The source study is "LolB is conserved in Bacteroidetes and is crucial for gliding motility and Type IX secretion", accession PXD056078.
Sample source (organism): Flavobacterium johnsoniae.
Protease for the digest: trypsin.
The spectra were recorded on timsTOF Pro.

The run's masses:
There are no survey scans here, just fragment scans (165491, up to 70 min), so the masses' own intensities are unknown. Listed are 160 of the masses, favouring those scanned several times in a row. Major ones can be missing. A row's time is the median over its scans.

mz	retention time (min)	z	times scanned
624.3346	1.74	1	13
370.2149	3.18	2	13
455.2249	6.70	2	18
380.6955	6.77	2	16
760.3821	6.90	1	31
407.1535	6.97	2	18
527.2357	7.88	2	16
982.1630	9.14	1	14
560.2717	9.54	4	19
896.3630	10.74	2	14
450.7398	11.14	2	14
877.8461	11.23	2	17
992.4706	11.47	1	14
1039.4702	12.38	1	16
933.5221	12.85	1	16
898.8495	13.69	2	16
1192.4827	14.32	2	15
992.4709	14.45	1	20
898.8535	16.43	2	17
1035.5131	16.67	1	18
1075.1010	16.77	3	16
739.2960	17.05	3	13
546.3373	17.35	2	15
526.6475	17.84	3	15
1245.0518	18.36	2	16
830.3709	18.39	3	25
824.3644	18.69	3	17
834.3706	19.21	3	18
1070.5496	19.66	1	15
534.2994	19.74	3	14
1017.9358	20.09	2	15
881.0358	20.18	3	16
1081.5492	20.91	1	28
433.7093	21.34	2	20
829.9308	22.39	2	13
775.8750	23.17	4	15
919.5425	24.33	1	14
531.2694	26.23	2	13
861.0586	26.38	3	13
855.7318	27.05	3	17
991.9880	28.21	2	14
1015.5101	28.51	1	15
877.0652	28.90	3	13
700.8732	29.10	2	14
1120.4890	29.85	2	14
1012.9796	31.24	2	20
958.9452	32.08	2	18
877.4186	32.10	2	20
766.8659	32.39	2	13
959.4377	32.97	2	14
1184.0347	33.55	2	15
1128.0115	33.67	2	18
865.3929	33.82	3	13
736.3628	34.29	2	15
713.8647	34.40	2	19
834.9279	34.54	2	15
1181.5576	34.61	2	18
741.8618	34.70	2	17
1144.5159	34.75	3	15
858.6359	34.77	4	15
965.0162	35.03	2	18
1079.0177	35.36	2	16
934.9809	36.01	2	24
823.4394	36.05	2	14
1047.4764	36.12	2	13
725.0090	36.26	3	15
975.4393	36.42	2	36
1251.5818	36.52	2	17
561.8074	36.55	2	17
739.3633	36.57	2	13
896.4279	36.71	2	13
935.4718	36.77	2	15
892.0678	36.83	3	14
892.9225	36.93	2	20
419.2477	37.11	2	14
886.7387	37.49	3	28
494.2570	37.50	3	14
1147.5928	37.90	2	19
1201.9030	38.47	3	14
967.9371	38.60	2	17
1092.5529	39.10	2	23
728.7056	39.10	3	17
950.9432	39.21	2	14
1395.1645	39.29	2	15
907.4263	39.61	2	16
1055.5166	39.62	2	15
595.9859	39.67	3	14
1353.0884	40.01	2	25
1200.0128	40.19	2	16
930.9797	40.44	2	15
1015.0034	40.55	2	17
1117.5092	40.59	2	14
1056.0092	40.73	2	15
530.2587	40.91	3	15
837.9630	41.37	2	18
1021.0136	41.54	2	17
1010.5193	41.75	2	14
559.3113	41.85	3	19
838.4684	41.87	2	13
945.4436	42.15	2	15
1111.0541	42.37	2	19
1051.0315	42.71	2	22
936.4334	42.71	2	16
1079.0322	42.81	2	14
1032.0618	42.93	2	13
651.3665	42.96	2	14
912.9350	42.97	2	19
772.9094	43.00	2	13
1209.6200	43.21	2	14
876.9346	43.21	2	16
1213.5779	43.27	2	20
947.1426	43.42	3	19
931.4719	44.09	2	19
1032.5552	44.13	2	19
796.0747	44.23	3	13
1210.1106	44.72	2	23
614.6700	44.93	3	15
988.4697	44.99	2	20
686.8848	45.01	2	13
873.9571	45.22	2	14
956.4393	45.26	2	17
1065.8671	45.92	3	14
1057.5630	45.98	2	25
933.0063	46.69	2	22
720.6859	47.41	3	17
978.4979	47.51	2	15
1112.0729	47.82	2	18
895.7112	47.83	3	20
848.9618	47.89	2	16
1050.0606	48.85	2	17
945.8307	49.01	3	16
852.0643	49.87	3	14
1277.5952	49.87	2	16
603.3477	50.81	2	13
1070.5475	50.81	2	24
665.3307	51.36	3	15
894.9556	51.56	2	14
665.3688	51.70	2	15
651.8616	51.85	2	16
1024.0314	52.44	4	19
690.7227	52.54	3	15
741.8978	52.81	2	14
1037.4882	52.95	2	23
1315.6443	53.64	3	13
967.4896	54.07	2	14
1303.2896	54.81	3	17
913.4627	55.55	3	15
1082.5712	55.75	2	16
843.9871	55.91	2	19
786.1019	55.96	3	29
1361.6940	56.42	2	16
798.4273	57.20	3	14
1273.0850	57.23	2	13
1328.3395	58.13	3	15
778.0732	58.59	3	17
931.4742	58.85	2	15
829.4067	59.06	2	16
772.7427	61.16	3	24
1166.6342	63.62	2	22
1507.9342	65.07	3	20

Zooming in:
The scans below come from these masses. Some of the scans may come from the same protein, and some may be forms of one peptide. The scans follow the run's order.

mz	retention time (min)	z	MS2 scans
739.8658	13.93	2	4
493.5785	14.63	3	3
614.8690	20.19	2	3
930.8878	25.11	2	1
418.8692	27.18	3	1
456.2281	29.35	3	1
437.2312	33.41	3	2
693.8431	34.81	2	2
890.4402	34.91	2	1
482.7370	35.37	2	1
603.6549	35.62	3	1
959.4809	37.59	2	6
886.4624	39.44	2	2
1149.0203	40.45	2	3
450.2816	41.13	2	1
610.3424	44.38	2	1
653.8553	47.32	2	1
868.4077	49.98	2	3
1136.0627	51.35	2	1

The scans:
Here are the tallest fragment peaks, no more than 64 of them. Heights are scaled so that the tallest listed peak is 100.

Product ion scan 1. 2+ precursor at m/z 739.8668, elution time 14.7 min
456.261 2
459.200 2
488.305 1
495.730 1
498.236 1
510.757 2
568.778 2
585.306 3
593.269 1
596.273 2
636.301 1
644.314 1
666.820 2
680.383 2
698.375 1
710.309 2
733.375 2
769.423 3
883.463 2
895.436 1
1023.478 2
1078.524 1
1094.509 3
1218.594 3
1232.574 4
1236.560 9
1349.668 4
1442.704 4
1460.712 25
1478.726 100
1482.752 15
Rank 1: ELTDHNALEAHTK
P(correct): 0.99
From: Predicted Fe2+/Mn2+ transporter, VIT1/CCC1 family (SAMN05444388_12513, A0A1M5W8G7)
Peak labels:
456.261: y4
459.200: b4
510.757: y9^2
585.306: y5
596.273: b5
666.820: b12^2
680.383: y6-H2O
698.375: y6
710.309: b6
769.423: y7
883.463: y8
1023.478: b9
1094.509: b10
1218.594: y11-H2O
1349.668: y12
1478.726: p

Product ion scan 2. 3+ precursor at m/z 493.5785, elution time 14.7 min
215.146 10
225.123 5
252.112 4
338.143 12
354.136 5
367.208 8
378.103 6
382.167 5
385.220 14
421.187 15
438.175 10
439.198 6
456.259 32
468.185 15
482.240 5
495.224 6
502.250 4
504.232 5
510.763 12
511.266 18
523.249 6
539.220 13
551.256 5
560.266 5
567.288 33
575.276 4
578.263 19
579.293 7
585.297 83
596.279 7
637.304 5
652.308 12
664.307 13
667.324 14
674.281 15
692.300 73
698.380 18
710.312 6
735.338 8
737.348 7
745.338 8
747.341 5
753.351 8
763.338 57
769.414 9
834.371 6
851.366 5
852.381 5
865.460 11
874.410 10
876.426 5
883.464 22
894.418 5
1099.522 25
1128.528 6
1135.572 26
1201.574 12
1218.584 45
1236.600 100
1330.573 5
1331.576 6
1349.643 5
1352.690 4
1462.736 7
Same neutral mass as scan 1, at another charge and at about the same time. Recurring here: that scan's b5, b6, y4, y5, y6, y7, y8 and y9^2.
Rank 1: ELTDHNALEAHTK
P(correct): 0.99
From: Predicted Fe2+/Mn2+ transporter, VIT1/CCC1 family (SAMN05444388_12513, A0A1M5W8G7)
Peak labels:
225.123: b2-H2O
367.208: y3-H2O
382.167: b7-H2O^2
385.220: y3
438.175: int(DHNA)
439.198: b8-NH3^2
456.259: y4
468.185: int(TDHN)
502.250: y9-NH3^2
510.763: y9^2
567.288: y5-H2O
578.263: b5-H2O
585.297: y5
596.279: b5
692.300: b6-H2O
698.380: y6
710.312: b6
763.338: b7-H2O
769.414: y7
865.460: y8-H2O
876.426: b8-H2O
883.464: y8
894.418: b8
1218.584: y11-H2O
1236.600: y11

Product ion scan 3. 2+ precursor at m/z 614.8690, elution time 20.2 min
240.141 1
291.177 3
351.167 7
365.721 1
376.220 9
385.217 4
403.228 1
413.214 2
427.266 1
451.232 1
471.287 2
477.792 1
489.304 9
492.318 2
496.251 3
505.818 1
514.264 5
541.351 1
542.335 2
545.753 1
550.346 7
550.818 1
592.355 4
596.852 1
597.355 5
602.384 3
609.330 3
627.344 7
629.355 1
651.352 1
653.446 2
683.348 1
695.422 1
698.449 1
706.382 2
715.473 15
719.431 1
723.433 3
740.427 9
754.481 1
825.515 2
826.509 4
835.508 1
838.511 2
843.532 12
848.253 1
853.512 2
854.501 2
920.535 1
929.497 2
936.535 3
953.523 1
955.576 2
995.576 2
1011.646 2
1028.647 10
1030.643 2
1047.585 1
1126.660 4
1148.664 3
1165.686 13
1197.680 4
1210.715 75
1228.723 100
Rank 1: VHRSFIIQTK
P(correct): 0.90
From: Two component transcriptional regulator, LytTR family (SAMN05444388_101156, A0A1M5FXJ0)
Peak labels:
376.220: y3
427.266: b7^2
471.287: y4-H2O
489.304: y4
602.384: y5
609.330: b5-H2O
627.344: b5
740.427: b6
825.515: a7
835.508: b7-H2O
853.512: b7
1228.723: p

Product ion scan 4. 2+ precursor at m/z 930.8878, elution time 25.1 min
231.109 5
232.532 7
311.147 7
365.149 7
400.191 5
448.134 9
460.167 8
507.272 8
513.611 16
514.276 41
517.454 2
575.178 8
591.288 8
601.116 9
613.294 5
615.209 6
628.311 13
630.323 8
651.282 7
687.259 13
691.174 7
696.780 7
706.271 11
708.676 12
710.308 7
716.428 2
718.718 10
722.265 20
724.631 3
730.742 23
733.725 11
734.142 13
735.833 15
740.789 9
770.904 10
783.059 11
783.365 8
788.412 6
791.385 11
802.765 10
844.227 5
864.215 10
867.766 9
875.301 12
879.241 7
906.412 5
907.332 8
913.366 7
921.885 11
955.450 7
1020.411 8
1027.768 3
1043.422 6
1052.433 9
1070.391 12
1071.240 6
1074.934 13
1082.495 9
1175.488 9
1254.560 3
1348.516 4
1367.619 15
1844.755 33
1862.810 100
Rank 1: AGFDDTDGQYYNPQNR
P(correct): 0.90
From: Outer membrane protein-like protein (Fjoh_3959, A5FCU8)
Peak labels:
400.191: y3-NH3
514.276: y4
628.311: y5
722.265: b7
791.385: y6
907.332: b9
921.885: p-H2O^2
1070.391: b10
1082.495: y8
1254.560: y10

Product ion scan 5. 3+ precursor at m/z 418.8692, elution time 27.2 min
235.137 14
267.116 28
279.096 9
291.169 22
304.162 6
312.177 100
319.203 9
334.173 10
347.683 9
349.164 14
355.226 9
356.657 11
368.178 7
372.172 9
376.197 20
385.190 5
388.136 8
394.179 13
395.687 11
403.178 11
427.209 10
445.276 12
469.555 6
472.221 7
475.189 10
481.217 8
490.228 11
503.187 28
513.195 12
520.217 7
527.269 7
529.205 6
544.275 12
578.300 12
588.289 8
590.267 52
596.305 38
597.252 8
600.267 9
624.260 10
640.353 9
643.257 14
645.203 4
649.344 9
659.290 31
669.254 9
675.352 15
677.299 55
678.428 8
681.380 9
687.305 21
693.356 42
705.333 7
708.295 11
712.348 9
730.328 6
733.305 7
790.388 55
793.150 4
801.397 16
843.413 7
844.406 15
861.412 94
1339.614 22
Rank 1: not identified

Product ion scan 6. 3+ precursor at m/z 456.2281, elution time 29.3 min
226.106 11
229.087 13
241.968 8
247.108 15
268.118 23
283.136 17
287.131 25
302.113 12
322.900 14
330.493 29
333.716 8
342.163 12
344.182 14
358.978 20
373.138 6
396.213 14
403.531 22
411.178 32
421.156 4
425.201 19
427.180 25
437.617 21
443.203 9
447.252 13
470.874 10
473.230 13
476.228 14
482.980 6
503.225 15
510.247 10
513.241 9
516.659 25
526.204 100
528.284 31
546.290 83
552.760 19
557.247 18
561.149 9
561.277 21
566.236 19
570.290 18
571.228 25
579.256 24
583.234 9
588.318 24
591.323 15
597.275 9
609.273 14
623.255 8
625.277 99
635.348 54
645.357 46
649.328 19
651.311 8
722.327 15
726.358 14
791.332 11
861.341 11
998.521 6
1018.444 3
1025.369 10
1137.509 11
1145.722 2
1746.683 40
Rank 1: SHWDVPVEVGNK
P(correct): 0.90
From: Endonuclease/exonuclease/phosphatase domain-containing protein (Fjoh_3412, A5FED8)
Peak labels:
411.178: b3
526.204: b4
528.284: y5-H2O
546.290: y5
597.275: a5
625.277: b5
645.357: y6
722.327: b6

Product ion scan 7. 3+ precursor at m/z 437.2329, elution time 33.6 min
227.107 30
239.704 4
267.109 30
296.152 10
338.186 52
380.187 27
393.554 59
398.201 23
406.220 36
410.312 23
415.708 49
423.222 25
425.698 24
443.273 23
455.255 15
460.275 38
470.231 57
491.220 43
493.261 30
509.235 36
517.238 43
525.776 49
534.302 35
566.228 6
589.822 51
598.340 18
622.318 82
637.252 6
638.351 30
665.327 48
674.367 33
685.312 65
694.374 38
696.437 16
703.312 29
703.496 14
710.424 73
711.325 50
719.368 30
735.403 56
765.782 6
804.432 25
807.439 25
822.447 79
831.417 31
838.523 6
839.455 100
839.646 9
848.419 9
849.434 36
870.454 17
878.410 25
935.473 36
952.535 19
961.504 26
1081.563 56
Rank 1: MPEIELHELAK
P(correct): 0.98
From: Predicted Fe2+/Mn2+ transporter, VIT1/CCC1 family (SAMN05444388_12513, A0A1M5W8G7)
Peak labels:
460.275: y4
589.822: y10^2
710.424: y6
822.447: y7-NH3
839.455: y7
952.535: y8

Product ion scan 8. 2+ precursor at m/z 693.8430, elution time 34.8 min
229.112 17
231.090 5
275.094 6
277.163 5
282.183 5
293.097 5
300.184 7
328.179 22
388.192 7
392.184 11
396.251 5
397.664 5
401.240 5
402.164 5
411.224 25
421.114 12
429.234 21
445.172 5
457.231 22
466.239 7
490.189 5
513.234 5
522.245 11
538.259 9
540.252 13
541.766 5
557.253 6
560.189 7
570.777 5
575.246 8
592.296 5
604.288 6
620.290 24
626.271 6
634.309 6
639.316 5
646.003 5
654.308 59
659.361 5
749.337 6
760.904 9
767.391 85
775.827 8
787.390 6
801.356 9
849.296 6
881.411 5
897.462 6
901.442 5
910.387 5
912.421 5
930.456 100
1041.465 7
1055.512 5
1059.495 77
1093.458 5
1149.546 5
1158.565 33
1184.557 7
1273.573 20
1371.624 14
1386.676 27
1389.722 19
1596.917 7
Rank 1: LDVEYLNETYK
P(correct): 0.99
From: Hemolysin, contains CBS domains (SAMN05444388_101528, A0A1M5GR11)
Peak labels:
392.184: int(VEY)
411.224: y3
429.234: a4
457.231: b4
570.777: y9-H2O^2
592.296: a5
620.290: b5
654.308: y5
767.391: y6
930.456: y7
1059.495: y8
1158.565: y9
1386.676: p

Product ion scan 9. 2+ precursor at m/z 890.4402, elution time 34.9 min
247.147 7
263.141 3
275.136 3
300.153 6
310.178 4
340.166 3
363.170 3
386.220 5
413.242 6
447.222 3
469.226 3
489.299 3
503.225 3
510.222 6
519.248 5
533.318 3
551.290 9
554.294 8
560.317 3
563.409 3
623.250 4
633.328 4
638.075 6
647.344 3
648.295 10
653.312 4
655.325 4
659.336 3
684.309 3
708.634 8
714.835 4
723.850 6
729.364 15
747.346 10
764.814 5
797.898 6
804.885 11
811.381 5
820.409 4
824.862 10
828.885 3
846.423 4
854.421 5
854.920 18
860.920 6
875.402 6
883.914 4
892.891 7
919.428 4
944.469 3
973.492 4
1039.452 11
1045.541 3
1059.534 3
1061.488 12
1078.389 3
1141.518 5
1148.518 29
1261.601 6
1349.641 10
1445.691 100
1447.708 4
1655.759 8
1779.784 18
Rank 1: not identified

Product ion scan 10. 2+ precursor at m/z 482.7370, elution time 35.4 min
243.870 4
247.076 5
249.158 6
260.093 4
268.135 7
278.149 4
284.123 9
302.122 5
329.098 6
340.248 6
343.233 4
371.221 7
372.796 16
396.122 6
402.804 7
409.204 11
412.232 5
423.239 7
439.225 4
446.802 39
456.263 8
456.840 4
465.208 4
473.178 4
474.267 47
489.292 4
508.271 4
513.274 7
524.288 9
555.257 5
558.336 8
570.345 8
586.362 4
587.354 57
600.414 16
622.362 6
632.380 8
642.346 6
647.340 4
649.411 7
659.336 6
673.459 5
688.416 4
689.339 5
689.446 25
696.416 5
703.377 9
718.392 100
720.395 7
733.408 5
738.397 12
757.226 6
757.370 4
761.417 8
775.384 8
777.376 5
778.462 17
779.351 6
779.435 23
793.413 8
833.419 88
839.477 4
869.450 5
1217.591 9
Rank 1: MDMLEIGR
P(correct): 0.98
From: Outer membrane protein-like protein (Fjoh_3959, A5FCU8)
Peak labels:
247.076: b2
474.267: y4
587.354: y5
718.392: y6
833.419: y7

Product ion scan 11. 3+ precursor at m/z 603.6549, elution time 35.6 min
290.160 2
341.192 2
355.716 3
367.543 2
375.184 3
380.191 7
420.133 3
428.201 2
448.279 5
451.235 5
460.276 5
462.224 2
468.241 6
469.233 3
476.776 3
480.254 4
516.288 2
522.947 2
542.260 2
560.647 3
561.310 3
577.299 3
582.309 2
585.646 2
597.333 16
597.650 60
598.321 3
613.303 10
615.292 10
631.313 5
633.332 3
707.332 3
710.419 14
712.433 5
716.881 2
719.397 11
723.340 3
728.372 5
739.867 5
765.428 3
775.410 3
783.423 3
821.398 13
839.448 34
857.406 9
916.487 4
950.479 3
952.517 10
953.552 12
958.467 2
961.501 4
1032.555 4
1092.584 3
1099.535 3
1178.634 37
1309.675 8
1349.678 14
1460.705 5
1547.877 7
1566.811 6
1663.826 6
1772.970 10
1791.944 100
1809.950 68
Compared with scan 7, this peptide measures about 499.27 Da heavier. The peaks in common include that scan's y4, y6 and y7.
Rank 1: ELEKMPEIELHELAK
P(correct): 0.99
From: Predicted Fe2+/Mn2+ transporter, VIT1/CCC1 family (SAMN05444388_12513, A0A1M5W8G7)
Peak labels:
355.716: y6^2
380.191: int(ELH)
460.276: y4
476.776: y8^2
522.947: y13^3
582.309: int(PEIEL)
597.333: y5
597.650: p-H2O^3
613.303: b5-H2O
631.313: b5
710.419: y6
719.397: y12^2
728.372: b6
739.867: b12^2
775.410: y13-NH3^2
839.448: y7
857.406: b7
1099.535: b9
1178.634: y10
1309.675: y11
1349.678: b11
1460.705: b12-H2O
1566.811: y13

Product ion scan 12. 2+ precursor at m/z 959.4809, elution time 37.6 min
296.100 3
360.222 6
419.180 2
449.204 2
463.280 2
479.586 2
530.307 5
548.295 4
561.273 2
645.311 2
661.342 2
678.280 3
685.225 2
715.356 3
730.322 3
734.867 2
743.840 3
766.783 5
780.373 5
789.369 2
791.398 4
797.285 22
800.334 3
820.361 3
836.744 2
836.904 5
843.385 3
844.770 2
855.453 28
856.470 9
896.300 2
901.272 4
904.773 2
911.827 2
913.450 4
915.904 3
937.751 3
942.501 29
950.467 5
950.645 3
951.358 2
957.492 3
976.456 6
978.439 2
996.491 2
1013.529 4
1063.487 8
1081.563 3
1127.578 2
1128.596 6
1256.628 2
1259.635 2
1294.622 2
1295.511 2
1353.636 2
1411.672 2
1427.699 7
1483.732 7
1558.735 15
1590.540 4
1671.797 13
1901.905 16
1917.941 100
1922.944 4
Rank 1: FVIMGDQNASPVEGNAIR
P(correct): 0.99
From: Endonuclease/exonuclease/phosphatase domain-containing protein (Fjoh_3412, A5FED8)
Peak labels:
360.222: b3
530.307: y5
548.295: b5
645.311: b6-H2O
855.453: y8
942.501: y9
950.467: p-H2O^2
976.456: b9
996.491: y10-NH3
1013.529: y10
1063.487: b10
1127.578: y11
1353.636: y13-NH3
1427.699: y14
1558.735: y15
1671.797: y16
1917.941: p

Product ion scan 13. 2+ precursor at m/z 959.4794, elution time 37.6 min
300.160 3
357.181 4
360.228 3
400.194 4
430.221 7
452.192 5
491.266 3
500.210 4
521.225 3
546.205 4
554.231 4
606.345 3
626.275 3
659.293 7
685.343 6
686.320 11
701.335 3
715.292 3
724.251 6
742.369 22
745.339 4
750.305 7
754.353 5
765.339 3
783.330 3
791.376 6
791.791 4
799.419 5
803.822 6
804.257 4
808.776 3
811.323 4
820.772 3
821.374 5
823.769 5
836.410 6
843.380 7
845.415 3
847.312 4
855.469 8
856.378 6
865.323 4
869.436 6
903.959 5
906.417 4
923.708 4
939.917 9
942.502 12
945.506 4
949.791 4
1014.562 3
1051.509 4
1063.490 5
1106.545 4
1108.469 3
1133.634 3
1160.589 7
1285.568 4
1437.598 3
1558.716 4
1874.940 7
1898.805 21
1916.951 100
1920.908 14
Same precursor as scan 12 and at about the same time. Recurring here: scan 12's b3, b10, y8, y9 and y15.
Rank 1: FVIMGDQNASPVEGNAIR
P(correct): 0.90
From: Endonuclease/exonuclease/phosphatase domain-containing protein (Fjoh_3412, A5FED8)
Peak labels:
360.228: b3
491.266: b4
791.376: b7
836.410: y16^2
855.469: y8
942.502: y9
1063.490: b10
1558.716: y15

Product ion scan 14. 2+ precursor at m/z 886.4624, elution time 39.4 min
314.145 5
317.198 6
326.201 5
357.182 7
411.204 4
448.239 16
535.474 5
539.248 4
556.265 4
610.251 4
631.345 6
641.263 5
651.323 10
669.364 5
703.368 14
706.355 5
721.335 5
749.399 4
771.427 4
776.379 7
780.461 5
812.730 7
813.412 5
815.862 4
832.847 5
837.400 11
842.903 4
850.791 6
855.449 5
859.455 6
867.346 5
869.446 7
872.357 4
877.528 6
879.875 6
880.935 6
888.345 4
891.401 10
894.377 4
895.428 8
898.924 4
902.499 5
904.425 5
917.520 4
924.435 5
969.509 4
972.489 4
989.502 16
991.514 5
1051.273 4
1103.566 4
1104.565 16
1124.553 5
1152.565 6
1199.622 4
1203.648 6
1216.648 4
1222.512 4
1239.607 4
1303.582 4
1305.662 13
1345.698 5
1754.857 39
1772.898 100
Rank 1: QANLEISNAQAALMAAR
P(correct): 0.90
From: Outer membrane protein-like protein (Fjoh_3959, A5FCU8)
Peak labels:
314.145: b3
317.198: y3
448.239: y4
539.248: b5-NH3
556.265: b5
669.364: b6
813.412: y16-H2O^2
902.499: y9
924.435: b9-NH3
1103.566: y11
1199.622: y12-NH3
1216.648: y12
1345.698: y13

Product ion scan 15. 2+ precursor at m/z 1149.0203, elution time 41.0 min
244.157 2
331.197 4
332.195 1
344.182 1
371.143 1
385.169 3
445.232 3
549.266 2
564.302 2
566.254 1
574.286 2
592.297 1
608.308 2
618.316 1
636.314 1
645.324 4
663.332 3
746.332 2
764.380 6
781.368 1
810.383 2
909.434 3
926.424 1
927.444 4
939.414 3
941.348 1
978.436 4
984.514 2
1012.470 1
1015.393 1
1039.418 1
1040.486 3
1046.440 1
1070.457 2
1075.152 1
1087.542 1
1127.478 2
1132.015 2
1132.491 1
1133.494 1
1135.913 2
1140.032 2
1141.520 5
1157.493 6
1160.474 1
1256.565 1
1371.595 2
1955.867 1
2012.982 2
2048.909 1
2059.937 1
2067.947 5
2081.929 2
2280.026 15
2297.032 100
Rank 1: TELTFATYNVSMESDNYSPK
P(correct): 0.99
From: Endonuclease/exonuclease/phosphatase domain-containing protein (Fjoh_3412, A5FED8)
Peak labels:
331.197: y3
344.182: b3
445.232: b4
564.302: a5
574.286: b5-H2O
592.297: b5
608.308: y5
645.324: b6-H2O
663.332: b6
764.380: b7
909.434: b8-H2O
927.444: b8
939.414: y8
1070.457: y9
1140.032: p-H2O^2
1157.493: y10
1256.565: y11
2048.909: y18-H2O
2297.032: p

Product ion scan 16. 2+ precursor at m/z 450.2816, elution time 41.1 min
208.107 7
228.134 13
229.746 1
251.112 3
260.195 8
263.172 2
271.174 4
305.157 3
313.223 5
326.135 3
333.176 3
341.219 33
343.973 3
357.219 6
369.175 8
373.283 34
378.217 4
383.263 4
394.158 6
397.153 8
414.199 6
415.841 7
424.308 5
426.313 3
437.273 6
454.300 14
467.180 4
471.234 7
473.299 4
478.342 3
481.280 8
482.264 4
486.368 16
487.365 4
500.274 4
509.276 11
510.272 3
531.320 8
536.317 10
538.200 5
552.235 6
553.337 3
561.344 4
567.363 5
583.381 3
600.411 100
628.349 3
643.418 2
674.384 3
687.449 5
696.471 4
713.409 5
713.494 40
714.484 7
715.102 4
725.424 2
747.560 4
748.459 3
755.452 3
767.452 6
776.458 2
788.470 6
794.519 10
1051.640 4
Rank 1: DALNILIK
P(correct): 0.99
From: Hemolysin, contains CBS domains (SAMN05444388_101528, A0A1M5GR11)
Peak labels:
228.134: int(LN)
260.195: y2
341.219: int(LNI)
373.283: y3
414.199: b4
486.368: y4
509.276: b5-H2O
583.381: y5-NH3
600.411: y5
696.471: y6-NH3
713.494: y6

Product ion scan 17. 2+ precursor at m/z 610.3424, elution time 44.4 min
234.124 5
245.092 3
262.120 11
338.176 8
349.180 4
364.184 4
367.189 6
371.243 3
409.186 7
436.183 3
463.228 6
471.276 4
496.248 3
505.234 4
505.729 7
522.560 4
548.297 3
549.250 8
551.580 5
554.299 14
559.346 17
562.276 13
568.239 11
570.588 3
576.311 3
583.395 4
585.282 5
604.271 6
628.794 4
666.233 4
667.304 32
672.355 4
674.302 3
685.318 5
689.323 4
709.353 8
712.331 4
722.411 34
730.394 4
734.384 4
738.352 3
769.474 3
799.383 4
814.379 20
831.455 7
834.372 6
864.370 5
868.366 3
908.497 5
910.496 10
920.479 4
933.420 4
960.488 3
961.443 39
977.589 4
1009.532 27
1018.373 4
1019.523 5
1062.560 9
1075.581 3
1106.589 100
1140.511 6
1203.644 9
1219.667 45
Rank 1: IPTWYGIEIK
P(correct): 0.99
From: Outer membrane protein-like protein (Fjoh_3959, A5FCU8)
Peak labels:
559.346: y5
722.411: y6
831.455: b7
908.497: y7
960.488: b8
1009.532: y8
1106.589: y9

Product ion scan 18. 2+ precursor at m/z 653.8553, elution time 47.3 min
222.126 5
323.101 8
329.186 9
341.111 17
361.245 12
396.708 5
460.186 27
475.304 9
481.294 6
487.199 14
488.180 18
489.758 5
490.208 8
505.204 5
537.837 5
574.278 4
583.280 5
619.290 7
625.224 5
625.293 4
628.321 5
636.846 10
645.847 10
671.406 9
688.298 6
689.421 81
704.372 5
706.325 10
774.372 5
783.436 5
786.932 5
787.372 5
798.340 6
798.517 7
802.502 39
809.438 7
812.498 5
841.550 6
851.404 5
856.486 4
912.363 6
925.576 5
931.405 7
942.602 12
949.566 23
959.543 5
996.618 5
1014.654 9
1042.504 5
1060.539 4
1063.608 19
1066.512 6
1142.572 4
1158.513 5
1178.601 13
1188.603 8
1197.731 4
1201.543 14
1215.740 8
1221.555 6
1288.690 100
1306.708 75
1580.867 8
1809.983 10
Rank 1: QDNFLSQILTK
P(correct): 0.99
From: Hemolysin, contains CBS domains (SAMN05444388_101528, A0A1M5GR11)
Peak labels:
341.111: b3-NH3
361.245: y3
487.199: b4-H2O
488.180: b4-NH3
505.204: b4
671.406: y6-H2O
688.298: b6-NH3
689.421: y6
802.502: y7
949.566: y8
1042.504: b9-NH3
1063.608: y9
1142.572: b10-H2O

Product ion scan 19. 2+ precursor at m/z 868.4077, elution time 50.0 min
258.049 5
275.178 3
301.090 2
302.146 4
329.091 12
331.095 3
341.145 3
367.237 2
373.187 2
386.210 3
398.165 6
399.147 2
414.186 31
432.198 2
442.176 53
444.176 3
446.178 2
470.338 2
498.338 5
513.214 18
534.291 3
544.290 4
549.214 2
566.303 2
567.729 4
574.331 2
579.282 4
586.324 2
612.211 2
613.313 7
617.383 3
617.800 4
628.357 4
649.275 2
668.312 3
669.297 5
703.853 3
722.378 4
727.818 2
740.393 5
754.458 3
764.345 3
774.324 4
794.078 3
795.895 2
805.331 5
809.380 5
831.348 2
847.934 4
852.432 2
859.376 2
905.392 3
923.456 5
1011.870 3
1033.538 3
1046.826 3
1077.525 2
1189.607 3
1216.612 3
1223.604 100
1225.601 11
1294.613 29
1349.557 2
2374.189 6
Rank 1: no peptide assigned

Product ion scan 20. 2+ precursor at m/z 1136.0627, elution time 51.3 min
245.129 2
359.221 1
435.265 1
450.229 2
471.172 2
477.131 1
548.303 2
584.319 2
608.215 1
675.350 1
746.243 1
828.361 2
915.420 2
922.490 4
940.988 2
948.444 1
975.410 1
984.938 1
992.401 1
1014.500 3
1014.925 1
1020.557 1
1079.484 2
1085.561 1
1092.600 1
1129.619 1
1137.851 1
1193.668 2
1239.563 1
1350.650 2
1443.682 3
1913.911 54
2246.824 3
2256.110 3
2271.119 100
Rank 1: LMIPEEDSYGTLGGFIVNSTK
P(correct): 0.90
From: Hemolysin, contains CBS domains (SAMN05444388_101528, A0A1M5GR11)
Peak labels:
245.129: b2
471.172: int(PEED)
548.303: y5
584.319: b5
915.420: b8
922.490: y9
948.444: y18-H2O^2
1193.668: y12
1913.911: y18
2271.119: p

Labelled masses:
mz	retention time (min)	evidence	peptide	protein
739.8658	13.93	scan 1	ELTDHNALEAHTK	Predicted Fe2+/Mn2+ transporter, VIT1/CCC1 family (A0A1M5W8G7)
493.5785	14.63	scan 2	ELTDHNALEAHTK	Predicted Fe2+/Mn2+ transporter, VIT1/CCC1 family (A0A1M5W8G7)
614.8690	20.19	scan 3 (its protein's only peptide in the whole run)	VHRSFIIQTK	Two component transcriptional regulator, LytTR family (A0A1M5FXJ0) (rests on one peptide)
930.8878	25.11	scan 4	AGFDDTDGQYYNPQNR	Outer membrane protein-like protein (A5FCU8)
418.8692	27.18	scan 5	not assigned	-
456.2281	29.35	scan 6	SHWDVPVEVGNK	Endonuclease/exonuclease/phosphatase domain-containing protein (A5FED8)
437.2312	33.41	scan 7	MPEIELHELAK	Predicted Fe2+/Mn2+ transporter, VIT1/CCC1 family (A0A1M5W8G7)
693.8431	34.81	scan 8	LDVEYLNETYK	Hemolysin, contains CBS domains (A0A1M5GR11)
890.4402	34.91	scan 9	not assigned	-
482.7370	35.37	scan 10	MDMLEIGR	Outer membrane protein-like protein (A5FCU8)
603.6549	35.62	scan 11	ELEKMPEIELHELAK	Predicted Fe2+/Mn2+ transporter, VIT1/CCC1 family (A0A1M5W8G7)
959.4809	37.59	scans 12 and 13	FVIMGDQNASPVEGNAIR	Endonuclease/exonuclease/phosphatase domain-containing protein (A5FED8)
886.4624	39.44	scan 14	QANLEISNAQAALMAAR	Outer membrane protein-like protein (A5FCU8)
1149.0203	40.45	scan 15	TELTFATYNVSMESDNYSPK	Endonuclease/exonuclease/phosphatase domain-containing protein (A5FED8)
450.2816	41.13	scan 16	DALNILIK	Hemolysin, contains CBS domains (A0A1M5GR11)
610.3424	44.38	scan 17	IPTWYGIEIK	Outer membrane protein-like protein (A5FCU8)
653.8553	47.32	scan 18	QDNFLSQILTK	Hemolysin, contains CBS domains (A0A1M5GR11)
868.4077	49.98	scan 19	not assigned	-
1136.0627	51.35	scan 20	LMIPEEDSYGTLGGFIVNSTK	Hemolysin, contains CBS domains (A0A1M5GR11)

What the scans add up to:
- Scans 1, 2, 7 and 11: 3 peptides of Predicted Fe2+/Mn2+ transporter, VIT1/CCC1 family (SAMN05444388_12513, A0A1M5W8G7). These scans cover residues 85-99 and 117-129 of its 229 residues.
- Scans 4, 10, 14 and 17: 4 peptides of Outer membrane protein-like protein (Fjoh_3959, A5FCU8). These scans cover residues 54-70, 101-126 and 308-315 of its 472 residues.
- Scans 6, 12, 13 and 15: 3 peptides of Endonuclease/exonuclease/phosphatase domain-containing protein (Fjoh_3412, A5FED8). These scans cover residues 26-45, 213-224 and 284-301 of its 394 residues.
- Scans 8, 16, 18 and 20: 4 peptides of Hemolysin, contains CBS domains (SAMN05444388_101528, A0A1M5GR11). These scans cover residues 37-47, 288-295 and 353-384 of its 419 residues.